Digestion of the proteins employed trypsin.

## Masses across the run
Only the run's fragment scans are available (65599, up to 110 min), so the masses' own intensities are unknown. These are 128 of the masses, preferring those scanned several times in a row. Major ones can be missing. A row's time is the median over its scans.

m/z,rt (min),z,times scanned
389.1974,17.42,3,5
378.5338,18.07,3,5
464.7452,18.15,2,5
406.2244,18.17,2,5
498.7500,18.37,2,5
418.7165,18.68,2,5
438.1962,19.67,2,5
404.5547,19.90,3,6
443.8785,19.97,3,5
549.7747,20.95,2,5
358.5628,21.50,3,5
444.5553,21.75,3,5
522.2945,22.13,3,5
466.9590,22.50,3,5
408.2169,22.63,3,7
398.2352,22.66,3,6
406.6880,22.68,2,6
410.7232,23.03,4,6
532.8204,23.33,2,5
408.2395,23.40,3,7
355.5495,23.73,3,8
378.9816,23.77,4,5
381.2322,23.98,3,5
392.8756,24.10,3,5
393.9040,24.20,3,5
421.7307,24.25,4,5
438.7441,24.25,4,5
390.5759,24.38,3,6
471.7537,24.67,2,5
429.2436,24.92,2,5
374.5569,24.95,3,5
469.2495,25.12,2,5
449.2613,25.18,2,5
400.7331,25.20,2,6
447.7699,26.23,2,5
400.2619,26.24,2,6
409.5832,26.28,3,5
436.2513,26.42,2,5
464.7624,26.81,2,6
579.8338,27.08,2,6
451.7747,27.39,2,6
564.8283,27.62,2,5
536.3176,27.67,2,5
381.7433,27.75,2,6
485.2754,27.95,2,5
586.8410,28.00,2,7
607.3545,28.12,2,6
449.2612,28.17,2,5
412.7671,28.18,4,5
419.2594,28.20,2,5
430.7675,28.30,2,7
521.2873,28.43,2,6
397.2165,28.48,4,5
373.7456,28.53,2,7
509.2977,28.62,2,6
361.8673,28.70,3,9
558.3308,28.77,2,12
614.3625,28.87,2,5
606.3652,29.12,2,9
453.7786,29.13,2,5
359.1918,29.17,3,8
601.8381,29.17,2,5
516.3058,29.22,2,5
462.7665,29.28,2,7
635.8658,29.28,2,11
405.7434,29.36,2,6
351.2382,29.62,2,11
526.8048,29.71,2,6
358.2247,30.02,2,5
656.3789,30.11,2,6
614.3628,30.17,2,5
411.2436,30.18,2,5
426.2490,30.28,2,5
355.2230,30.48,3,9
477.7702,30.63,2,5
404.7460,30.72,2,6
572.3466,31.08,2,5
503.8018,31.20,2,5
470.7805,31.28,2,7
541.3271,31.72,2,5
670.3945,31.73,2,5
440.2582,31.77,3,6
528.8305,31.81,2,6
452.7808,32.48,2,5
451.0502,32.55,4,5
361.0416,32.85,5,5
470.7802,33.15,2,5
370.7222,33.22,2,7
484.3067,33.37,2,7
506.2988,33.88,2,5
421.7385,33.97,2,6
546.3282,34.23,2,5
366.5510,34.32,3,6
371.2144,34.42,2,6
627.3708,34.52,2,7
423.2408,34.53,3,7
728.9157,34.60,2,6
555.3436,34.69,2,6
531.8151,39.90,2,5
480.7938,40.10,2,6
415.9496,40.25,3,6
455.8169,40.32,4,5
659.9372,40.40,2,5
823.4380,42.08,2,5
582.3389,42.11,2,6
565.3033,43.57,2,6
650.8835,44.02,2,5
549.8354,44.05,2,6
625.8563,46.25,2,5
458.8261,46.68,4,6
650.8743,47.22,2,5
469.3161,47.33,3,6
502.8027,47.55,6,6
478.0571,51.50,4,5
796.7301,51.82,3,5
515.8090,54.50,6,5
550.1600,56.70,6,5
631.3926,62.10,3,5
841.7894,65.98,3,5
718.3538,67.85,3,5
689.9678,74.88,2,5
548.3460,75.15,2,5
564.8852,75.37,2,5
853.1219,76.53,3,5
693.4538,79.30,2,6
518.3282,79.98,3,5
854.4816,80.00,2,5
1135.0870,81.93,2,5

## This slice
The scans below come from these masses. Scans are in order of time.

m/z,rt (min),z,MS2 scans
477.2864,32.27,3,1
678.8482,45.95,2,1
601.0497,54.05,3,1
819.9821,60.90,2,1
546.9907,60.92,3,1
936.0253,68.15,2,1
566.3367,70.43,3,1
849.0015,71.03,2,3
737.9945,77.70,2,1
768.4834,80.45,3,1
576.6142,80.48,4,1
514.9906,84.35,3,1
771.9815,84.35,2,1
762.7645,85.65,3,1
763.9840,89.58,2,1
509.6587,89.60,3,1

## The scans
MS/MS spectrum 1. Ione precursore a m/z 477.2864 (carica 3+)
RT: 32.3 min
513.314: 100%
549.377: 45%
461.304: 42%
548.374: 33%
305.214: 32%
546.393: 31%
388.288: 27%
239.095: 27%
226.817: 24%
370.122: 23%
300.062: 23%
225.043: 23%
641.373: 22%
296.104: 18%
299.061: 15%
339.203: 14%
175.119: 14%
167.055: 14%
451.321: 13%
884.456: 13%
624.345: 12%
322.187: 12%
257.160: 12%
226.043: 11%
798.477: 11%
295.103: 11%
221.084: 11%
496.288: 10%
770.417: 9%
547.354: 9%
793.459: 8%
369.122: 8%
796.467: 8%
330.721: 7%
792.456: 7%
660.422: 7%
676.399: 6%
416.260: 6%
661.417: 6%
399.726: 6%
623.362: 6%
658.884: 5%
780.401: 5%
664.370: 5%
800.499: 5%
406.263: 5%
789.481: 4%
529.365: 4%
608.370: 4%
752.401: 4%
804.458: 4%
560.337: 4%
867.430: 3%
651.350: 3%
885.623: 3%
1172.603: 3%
Candidate: LK[TMTpro]NEQPQIR, secure
Explained peaks:
175.12 y1
257.16 y4^2
305.21 cleaved tag
330.72 b3^2
339.20 internal PQI
416.26 y3
496.29 y4-NH3
513.31 y4
529.37 b2-NH3
546.39 b2
624.35 y5-NH3
641.37 y5
658.88 y8^2
676.40 internal K[TMTpro]NE
752.40 y6-H2O
770.42 y6
789.48 b4
804.46 internal K[TMTpro]NEQ
867.43 y7-NH3
884.46 y7

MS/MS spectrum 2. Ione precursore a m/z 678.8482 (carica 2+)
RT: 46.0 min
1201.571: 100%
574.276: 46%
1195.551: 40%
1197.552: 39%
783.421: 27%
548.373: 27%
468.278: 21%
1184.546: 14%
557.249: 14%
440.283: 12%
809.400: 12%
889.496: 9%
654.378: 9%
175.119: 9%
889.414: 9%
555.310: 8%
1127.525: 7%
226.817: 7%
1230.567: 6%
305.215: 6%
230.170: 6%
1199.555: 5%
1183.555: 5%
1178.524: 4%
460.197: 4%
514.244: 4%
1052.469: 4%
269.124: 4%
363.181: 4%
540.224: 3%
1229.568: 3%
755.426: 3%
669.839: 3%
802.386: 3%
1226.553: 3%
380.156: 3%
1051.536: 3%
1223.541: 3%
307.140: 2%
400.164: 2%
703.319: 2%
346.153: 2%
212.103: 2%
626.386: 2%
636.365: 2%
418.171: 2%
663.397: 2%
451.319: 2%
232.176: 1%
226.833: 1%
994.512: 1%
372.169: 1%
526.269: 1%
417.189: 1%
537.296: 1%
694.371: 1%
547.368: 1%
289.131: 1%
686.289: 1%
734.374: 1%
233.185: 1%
Candidate: [TMTpro]-YSVEPNGMR, secure
Explained peaks:
175.12 y1
269.12 internal PNG
289.13 y2-NH3
305.22 cleaved tag
346.15 y3-NH3
363.18 y3
400.16 internal PNGM
440.28 a1
460.20 y4-NH3
468.28 b1
537.30 b2-H2O
555.31 b2
557.25 y5-NH3
574.28 y5
626.39 a3
636.37 b3-H2O
654.38 b3
669.84 parent-H2O^2
686.29 y6-NH3
703.32 y6
755.43 a4
783.42 b4
802.39 y7
889.41 y8
994.51 b6
1051.54 b7

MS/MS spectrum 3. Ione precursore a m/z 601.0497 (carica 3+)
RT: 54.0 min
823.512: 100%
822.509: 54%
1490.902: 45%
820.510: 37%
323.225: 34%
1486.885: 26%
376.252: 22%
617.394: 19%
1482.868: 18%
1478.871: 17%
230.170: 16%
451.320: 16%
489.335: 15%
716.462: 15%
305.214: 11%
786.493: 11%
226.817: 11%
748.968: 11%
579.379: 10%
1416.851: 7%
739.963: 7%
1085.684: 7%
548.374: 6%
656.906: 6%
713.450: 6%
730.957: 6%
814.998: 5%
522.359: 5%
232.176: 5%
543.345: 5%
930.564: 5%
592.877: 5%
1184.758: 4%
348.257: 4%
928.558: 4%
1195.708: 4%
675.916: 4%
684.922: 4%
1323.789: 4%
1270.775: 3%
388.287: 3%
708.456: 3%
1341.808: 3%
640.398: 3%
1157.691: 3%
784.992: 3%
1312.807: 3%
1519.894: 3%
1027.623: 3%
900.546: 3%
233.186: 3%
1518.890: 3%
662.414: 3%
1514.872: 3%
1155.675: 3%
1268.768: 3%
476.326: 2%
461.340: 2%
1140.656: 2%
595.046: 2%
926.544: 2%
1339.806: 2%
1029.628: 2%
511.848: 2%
Candidate: [TMTpro]-LAGAK[TMTpro]TEAK[TMTpro], outside chance; or [TMTpro]-ALGAK[TMTpro]TEAK[TMTpro], outside chance
Explained peaks, assuming the first:
305.21 cleaved tag
451.32 y1
461.34 a2
489.34 b2
522.36 y2
592.88 y5^2
595.05 parent-H2O^3
617.39 b4
640.40 b7^2
656.91 y7^2
675.92 b8^2
1184.76 y5
1312.81 y7

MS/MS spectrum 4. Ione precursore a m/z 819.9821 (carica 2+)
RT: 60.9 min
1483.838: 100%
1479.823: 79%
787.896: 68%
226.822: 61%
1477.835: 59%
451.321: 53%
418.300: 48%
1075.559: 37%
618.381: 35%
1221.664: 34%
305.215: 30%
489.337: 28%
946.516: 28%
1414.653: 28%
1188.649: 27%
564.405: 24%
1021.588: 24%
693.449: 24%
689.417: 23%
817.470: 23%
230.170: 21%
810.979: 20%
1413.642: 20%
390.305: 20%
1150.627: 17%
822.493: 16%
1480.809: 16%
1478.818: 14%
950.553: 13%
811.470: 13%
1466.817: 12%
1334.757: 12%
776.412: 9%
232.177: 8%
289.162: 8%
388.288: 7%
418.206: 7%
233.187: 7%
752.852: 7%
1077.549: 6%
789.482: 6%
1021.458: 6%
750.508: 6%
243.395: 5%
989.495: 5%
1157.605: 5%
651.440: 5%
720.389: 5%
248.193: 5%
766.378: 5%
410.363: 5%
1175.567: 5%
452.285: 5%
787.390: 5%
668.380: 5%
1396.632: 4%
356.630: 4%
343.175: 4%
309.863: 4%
Candidate: [TMTpro]-LAEAQEELK[TMTpro], secure
Explained peaks:
305.22 cleaved tag
390.31 a1
418.30 b1
451.32 y1
489.34 b2
564.41 y2
618.38 b3
689.42 b4
693.45 y3
789.48 a5
810.98 parent-H2O^2
811.47 parent-NH3^2
817.47 b5
822.49 y4
946.52 b6
950.55 y5
1021.59 y6
1075.56 b7
1150.63 y7
1188.65 b8
1221.66 y8

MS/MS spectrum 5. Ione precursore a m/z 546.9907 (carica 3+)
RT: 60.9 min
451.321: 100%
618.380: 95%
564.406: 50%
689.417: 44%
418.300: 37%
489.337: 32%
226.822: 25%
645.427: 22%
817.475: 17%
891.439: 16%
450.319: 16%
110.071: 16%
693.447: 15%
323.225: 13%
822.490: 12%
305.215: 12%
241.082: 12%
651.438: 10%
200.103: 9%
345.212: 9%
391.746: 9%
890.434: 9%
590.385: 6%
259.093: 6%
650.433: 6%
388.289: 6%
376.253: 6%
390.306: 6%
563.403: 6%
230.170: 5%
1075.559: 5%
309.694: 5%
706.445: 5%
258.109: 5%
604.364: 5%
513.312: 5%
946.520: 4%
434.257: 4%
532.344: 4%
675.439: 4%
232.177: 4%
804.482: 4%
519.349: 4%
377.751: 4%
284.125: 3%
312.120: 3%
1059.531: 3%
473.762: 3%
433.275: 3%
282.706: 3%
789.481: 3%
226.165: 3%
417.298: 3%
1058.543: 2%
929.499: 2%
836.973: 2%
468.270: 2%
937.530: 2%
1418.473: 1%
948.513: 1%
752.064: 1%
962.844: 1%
The same neutral mass as scan 4, in a different charge state and at about the same time. The peaks in common include scan 4's b4, b5, b6, b7, y1, y2, y3 and y4.
Candidate: [TMTpro]-LAEAQEELK[TMTpro], secure
Explained peaks:
200.10 internal AQ
226.17 y1^2
241.08 internal EE-H2O
258.11 internal QE
259.09 internal EE
282.71 y2^2
305.22 cleaved tag
390.31 a1
418.30 b1
451.32 y1
489.34 b2
564.41 y2
590.39 a3
618.38 b3
675.44 y3-H2O
689.42 b4
693.45 y3
789.48 a5
804.48 y4-H2O
817.48 b5
822.49 y4
929.50 b6-NH3
946.52 b6
1058.54 b7-NH3
1075.56 b7

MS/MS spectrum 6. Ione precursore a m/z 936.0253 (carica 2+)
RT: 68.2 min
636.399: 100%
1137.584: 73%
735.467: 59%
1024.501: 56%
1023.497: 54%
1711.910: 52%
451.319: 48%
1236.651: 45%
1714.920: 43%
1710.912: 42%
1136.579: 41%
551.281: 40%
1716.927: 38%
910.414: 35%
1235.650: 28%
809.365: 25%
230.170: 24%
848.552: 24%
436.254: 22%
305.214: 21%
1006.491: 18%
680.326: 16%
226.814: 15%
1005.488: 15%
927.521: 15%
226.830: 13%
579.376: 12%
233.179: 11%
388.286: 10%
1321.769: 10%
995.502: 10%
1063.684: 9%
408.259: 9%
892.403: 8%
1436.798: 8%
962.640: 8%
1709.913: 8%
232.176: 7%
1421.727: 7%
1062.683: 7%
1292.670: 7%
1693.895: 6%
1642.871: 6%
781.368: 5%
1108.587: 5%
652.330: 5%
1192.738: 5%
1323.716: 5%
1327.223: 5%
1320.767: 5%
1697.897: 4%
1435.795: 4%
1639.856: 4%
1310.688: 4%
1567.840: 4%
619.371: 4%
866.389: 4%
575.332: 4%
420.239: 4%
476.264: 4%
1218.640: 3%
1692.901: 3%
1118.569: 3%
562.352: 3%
Candidate: [TMTpro]-MDEETLIVGQK[TMTpro], secure
Explained peaks:
305.21 cleaved tag
408.26 a1
436.25 b1
451.32 y1
551.28 b2
562.35 y2-NH3
579.38 y2
619.37 y3-NH3
636.40 y3
652.33 a3
680.33 b3
735.47 y4
781.37 a4
809.37 b4
848.55 y5
892.40 b5-H2O
910.41 b5
995.50 a6
1005.49 b6-H2O
1006.49 b6-H2O M+1
1023.50 b6
1024.50 b6 M+1
1062.68 y7
1063.68 y7 M+1
1108.59 a7
1118.57 b7-H2O
1136.58 b7
1235.65 b8
1292.67 b9
1320.77 y9
1435.80 y10

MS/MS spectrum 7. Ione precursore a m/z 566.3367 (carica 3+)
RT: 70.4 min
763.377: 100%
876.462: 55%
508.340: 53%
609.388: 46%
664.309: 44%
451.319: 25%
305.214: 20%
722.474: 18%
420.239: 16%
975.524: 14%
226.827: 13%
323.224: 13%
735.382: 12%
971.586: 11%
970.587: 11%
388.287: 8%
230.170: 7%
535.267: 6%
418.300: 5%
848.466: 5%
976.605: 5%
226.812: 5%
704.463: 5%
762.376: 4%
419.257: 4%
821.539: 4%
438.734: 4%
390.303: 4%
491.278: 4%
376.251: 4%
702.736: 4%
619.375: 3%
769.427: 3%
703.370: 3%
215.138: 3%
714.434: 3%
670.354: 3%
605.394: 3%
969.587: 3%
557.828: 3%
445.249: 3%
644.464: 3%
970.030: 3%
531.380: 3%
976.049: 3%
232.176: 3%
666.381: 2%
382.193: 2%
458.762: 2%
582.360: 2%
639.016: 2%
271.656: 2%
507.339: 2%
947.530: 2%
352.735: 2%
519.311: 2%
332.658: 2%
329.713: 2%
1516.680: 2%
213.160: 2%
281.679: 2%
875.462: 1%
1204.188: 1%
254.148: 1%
Candidate: [TMTpro]-DDEVIVLTGK[TMTpro], secure
Explained peaks:
213.16 internal VI
215.14 internal LT
305.21 cleaved tag
352.74 y4-H2O^2
420.24 b1
451.32 y1
508.34 y2
535.27 b2
609.39 y3
664.31 b3
704.46 y4-H2O
722.47 y4
735.38 a4
763.38 b4
821.54 y5
848.47 a5
876.46 b5
947.53 a6
975.52 b6

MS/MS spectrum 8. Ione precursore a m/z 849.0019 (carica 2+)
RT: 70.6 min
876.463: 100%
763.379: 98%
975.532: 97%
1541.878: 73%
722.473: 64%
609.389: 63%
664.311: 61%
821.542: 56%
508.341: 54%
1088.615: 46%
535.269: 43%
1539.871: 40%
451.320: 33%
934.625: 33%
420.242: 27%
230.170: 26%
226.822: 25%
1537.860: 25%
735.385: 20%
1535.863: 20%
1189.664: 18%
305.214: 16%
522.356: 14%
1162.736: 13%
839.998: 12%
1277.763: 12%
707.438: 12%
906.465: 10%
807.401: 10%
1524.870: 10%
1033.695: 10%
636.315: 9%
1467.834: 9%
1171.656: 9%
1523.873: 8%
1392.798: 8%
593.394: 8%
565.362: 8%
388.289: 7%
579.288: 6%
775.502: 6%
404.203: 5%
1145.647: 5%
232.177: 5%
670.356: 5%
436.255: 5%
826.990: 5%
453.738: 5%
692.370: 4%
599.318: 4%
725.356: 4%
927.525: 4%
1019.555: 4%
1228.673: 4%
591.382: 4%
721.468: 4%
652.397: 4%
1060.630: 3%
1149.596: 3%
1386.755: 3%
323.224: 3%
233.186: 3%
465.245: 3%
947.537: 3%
The same neutral mass as scan 7, in a different charge state and at about the same time. Shared peaks include that scan's b4, b5, b6, y1, y2, y3, y4 and y5.
Candidate: [TMTpro]-DDEVIVLTGK[TMTpro], secure
Explained peaks:
305.21 cleaved tag
420.24 b1
451.32 y1
508.34 y2
535.27 b2
591.38 y3-H2O
609.39 y3
636.32 a3
664.31 b3
722.47 y4
735.39 a4
763.38 b4
821.54 y5
840.00 parent-H2O^2
876.46 b5
934.63 y6
947.54 a6
975.53 b6
1033.70 y7
1088.62 b7
1162.74 y8
1171.66 b8-H2O
1189.66 b8
1228.67 b9-H2O
1277.76 y9
Looks chimeric with: [TMTpro]-MYAVFQSGGK[TMTpro], charge 2, m/z 848.47; its peaks: y3 565.36, b2 599.32, y4 652.40, b3 670.36, y6 927.53

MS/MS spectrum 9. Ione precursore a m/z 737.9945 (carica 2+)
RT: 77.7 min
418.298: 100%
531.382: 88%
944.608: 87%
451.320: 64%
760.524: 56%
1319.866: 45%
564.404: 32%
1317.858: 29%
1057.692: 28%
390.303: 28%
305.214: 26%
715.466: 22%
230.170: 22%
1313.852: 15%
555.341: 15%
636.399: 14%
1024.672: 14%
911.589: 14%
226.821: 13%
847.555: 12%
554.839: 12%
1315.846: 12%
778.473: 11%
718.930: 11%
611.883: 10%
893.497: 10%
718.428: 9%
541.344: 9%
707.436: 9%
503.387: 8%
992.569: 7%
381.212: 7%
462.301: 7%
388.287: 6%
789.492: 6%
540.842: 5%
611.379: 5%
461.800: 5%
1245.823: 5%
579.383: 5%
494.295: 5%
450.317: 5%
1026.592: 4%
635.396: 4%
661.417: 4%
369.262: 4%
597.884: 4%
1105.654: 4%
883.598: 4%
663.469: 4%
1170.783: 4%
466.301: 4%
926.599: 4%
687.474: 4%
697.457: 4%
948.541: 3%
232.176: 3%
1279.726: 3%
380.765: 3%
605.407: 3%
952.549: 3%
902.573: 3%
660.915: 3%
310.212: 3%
Candidate: [TMTpro]-ILPSPVIK[TMTpro], secure
Explained peaks:
305.21 cleaved tag
310.21 internal PVI
380.77 y4^2
381.21 internal PSPV
390.30 a1
418.30 b1
451.32 y1
494.30 internal PSPVI
503.39 a2
531.38 b2
564.40 y2
663.47 y3
687.47 a4
697.46 b4-H2O
715.47 b4
760.52 y4
847.56 y5
883.60 a6
911.59 b6
926.60 y6-H2O
944.61 y6
1024.67 b7
1057.69 y7
Looks chimeric with: [TMTpro]-K[TMTpro]WWIVDAAGQK[TMTpro], charge 3, m/z 738.78; its peaks: y3 636.40, y4 707.44, y5 778.47, y6 893.50, y7 992.57, y8 1105.65

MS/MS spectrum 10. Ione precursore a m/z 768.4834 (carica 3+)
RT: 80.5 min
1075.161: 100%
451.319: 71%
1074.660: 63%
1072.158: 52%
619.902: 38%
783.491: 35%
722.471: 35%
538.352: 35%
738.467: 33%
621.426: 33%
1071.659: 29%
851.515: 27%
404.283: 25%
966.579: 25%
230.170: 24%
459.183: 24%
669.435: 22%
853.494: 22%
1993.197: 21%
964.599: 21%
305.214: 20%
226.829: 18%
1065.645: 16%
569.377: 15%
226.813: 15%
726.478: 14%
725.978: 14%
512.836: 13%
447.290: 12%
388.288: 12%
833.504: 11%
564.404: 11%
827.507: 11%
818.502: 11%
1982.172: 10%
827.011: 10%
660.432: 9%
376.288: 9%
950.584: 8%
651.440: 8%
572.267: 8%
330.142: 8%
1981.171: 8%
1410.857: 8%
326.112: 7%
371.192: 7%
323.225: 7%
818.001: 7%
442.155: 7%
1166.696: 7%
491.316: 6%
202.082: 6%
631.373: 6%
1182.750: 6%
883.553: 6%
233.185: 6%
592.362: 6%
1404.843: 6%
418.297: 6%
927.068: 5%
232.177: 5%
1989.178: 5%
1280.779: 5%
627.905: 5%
Candidate: [TMTpro]-VSTK[TMTpro]LTVLDSLSK[TMTpro], secure
Explained peaks:
305.21 cleaved tag
376.29 a1
404.28 b1
451.32 y1
491.32 b2
512.84 b4^2
538.35 y2
569.38 b5^2
592.36 b3
619.90 b6^2
651.44 y3
660.43 b7-H2O^2
669.44 b7^2
725.98 b8^2
726.48 b8^2 M+1
738.47 y4
783.49 b9^2
818.00 b10-H2O^2
818.50 b10-NH3^2
827.01 b10^2
827.51 b10^2 M+1
853.49 y5
883.55 b11^2
927.07 b12^2
950.58 y12^2
966.58 y6
1065.65 y7
1166.70 y8

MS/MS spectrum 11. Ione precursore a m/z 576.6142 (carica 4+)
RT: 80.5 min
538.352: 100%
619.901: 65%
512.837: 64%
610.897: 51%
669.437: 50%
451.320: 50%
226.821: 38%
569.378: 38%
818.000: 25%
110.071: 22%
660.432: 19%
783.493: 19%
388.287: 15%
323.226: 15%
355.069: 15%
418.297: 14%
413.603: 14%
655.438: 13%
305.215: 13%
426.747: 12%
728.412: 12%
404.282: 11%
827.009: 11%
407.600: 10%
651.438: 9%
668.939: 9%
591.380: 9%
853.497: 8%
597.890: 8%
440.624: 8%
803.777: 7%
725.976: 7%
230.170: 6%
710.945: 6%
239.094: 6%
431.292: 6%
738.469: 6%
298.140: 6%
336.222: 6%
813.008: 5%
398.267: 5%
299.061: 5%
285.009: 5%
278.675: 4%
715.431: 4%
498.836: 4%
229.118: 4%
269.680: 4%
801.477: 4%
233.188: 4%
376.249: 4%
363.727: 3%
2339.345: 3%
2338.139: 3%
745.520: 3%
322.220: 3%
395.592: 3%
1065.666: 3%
Same neutral mass as scan 10, at another charge and at about the same time. The peaks in common include that scan's b8^2, b9^2, b10^2, y1, y2, y3, y4 and y5.
Candidate: [TMTpro]-VSTK[TMTpro]LTVLDSLSK[TMTpro], secure
Explained peaks:
229.12 internal LD
269.68 y2^2
305.22 cleaved tag
404.28 b1
451.32 y1
512.84 b4^2
538.35 y2
569.38 b5^2
610.90 b6-H2O^2
619.90 b6^2
651.44 y3
660.43 b7-H2O^2
669.44 b7^2
725.98 b8^2
738.47 y4
783.49 b9^2
818.00 b10-H2O^2
827.01 b10^2
853.50 y5

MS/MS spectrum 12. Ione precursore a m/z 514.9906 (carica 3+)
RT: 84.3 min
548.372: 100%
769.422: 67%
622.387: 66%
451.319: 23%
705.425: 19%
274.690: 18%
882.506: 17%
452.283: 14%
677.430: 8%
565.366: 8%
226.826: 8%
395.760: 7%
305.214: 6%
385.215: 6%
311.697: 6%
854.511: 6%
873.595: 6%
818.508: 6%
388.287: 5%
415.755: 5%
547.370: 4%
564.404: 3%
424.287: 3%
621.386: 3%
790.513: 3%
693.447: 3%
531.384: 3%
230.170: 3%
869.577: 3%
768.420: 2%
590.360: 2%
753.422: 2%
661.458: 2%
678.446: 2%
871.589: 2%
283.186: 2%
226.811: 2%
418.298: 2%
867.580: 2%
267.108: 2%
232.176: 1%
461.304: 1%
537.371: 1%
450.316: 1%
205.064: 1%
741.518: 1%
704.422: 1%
Candidate: [TMTpro]-FLGM[Oxidation]IIPK[TMTpro], secure
Explained peaks:
205.06 internal GM[Oxidation]
274.69 y2^2
305.21 cleaved tag
424.29 a1
451.32 y1
452.28 b1
537.37 a2
548.37 y2
565.37 b2
622.39 b3
661.46 y3
705.43 b4-CH4SO
769.42 b4
818.51 b5-CH4SO
854.51 a5
882.51 b5

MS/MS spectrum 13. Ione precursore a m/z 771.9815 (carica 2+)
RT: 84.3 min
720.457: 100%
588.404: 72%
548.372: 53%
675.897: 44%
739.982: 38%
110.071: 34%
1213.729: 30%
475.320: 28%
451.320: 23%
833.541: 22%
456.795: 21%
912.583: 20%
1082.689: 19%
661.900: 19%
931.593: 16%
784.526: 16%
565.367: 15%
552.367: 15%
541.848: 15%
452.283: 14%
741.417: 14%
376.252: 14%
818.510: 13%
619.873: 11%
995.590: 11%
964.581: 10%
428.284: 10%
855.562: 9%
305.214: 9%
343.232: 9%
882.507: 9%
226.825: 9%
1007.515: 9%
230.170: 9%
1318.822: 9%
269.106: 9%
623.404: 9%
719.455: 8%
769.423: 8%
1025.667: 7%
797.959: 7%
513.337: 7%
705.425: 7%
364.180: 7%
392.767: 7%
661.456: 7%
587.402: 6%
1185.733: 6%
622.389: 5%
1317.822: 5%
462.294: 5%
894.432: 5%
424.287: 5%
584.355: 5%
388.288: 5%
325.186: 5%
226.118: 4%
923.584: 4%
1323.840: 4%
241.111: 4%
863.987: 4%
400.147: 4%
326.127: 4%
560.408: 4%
The same neutral mass as scan 12, in a different charge state and at about the same time. Shared peaks include that scan's b1, b2, b3, b4, b5, y1, y2 and y3.
Candidate: [TMTpro]-FLGM[Oxidation]IIPK[TMTpro], secure
Explained peaks:
305.21 cleaved tag
424.29 a1
451.32 y1
452.28 b1
548.37 y2
565.37 b2
622.39 b3
661.46 y3
705.43 b4-CH4SO
739.98 parent-CH4SO^2
769.42 b4
818.51 b5-CH4SO
882.51 b5
931.59 b6-CH4SO
995.59 b6
Looks chimeric with: [TMTpro]-AVIPVAGLGMHMLPATK[TMTpro], charge 3, m/z 772.13; its peaks: b2 475.32, y2 552.37, b3 588.40, y3 623.40, y4 720.46, b5 784.53, y5 833.54, b6 855.56, b7 912.58, y6 964.58, b8 1025.67, b9 1082.69, b10 1213.73

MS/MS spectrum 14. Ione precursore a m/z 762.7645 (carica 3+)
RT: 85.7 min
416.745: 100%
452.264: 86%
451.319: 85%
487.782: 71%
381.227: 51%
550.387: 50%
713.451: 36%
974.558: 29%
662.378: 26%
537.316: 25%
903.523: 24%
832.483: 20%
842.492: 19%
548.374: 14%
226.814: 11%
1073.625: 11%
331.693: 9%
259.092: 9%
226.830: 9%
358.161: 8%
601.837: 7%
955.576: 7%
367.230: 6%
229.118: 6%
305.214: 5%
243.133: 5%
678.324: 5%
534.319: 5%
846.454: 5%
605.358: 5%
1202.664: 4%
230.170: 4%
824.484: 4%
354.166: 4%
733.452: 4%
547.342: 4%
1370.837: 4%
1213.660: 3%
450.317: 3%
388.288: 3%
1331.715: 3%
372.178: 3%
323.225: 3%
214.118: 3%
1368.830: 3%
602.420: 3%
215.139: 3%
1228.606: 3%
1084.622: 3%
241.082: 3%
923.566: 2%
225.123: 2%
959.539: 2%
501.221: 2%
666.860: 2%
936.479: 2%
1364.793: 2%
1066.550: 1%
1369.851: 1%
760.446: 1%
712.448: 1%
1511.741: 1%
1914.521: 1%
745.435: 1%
Candidate: [TMTpro]-TQAGVAAAVEELEYVK[TMTpro], secure
Explained peaks:
214.12 internal AAA
305.21 cleaved tag
354.17 internal EEL-H2O
358.16 internal VEE
372.18 internal EEL
451.32 y1
501.22 internal EELE
534.32 b2
550.39 y2
605.36 b3
662.38 b4
713.45 y3
824.48 y4-H2O
832.48 b6
842.49 y4
903.52 b7
955.58 y5
974.56 b8
1073.63 b9
1084.62 y6
1202.66 b10
1213.66 y7
1331.72 b11

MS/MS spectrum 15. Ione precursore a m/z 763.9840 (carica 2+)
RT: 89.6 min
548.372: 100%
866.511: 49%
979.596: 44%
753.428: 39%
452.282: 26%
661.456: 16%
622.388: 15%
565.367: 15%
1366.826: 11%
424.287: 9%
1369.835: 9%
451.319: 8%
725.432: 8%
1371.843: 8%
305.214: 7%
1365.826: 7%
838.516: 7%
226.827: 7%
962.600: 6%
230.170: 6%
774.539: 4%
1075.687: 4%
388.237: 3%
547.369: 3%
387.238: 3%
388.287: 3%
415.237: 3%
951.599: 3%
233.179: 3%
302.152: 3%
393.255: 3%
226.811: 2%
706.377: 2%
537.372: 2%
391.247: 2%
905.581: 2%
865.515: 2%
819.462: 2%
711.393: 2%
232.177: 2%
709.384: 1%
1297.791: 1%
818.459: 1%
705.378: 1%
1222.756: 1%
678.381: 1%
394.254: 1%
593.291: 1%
Compared with scan 13, this peptide measures about 15.99 Da lighter. Shared peaks include scan 13's b1, b2, b3, y1, y2 and y3. Shifted by that mass: that scan's b4 to 753.43, b5 to 866.51, b6 to 979.60.
Candidate: [TMTpro]-FLGMIIPK[TMTpro], secure
Explained peaks:
302.15 internal LGM
305.21 cleaved tag
415.24 internal LGMI
424.29 a1
451.32 y1
452.28 b1
537.37 a2
548.37 y2
565.37 b2
622.39 b3
661.46 y3
725.43 a4
753.43 b4
774.54 y4
838.52 a5
866.51 b5
905.58 y5
951.60 a6
962.60 y6
979.60 b6
1075.69 y7

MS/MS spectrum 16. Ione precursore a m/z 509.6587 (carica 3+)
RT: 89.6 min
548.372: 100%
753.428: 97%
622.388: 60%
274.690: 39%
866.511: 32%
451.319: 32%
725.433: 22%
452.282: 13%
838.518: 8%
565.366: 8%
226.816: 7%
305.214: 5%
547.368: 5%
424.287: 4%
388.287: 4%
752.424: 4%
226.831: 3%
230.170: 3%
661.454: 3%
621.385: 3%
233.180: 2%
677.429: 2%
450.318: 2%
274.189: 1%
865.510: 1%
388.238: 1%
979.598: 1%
The same neutral mass as scan 15, in a different charge state and at about the same time. Recurring here: scan 15's b2, b3, b4, b5, b6, y1, y2 and y3.
Candidate: [TMTpro]-FLGMIIPK[TMTpro], secure
Explained peaks:
274.69 y2^2
305.21 cleaved tag
424.29 a1
451.32 y1
452.28 b1
548.37 y2
565.37 b2
622.39 b3
661.45 y3
725.43 a4
753.43 b4
838.52 a5
866.51 b5
979.60 b6

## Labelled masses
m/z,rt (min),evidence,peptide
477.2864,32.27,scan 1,LK[TMTpro]NEQPQIR
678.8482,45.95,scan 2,[TMTpro]-YSVEPNGMR
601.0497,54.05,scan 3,[TMTpro]-LAGAK[TMTpro]TEAK[TMTpro] (only a guess)
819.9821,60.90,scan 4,[TMTpro]-LAEAQEELK[TMTpro]
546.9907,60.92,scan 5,[TMTpro]-LAEAQEELK[TMTpro]
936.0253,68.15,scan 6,[TMTpro]-MDEETLIVGQK[TMTpro]
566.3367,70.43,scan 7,[TMTpro]-DDEVIVLTGK[TMTpro]
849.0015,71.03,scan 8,[TMTpro]-DDEVIVLTGK[TMTpro]
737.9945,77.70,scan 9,[TMTpro]-ILPSPVIK[TMTpro]
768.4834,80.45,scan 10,[TMTpro]-VSTK[TMTpro]LTVLDSLSK[TMTpro]
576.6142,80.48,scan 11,[TMTpro]-VSTK[TMTpro]LTVLDSLSK[TMTpro]
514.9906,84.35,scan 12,[TMTpro]-FLGM[Oxidation]IIPK[TMTpro]
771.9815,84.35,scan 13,[TMTpro]-FLGM[Oxidation]IIPK[TMTpro]
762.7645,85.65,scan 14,[TMTpro]-TQAGVAAAVEELEYVK[TMTpro]
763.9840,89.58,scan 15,[TMTpro]-FLGMIIPK[TMTpro]
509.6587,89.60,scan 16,[TMTpro]-FLGMIIPK[TMTpro]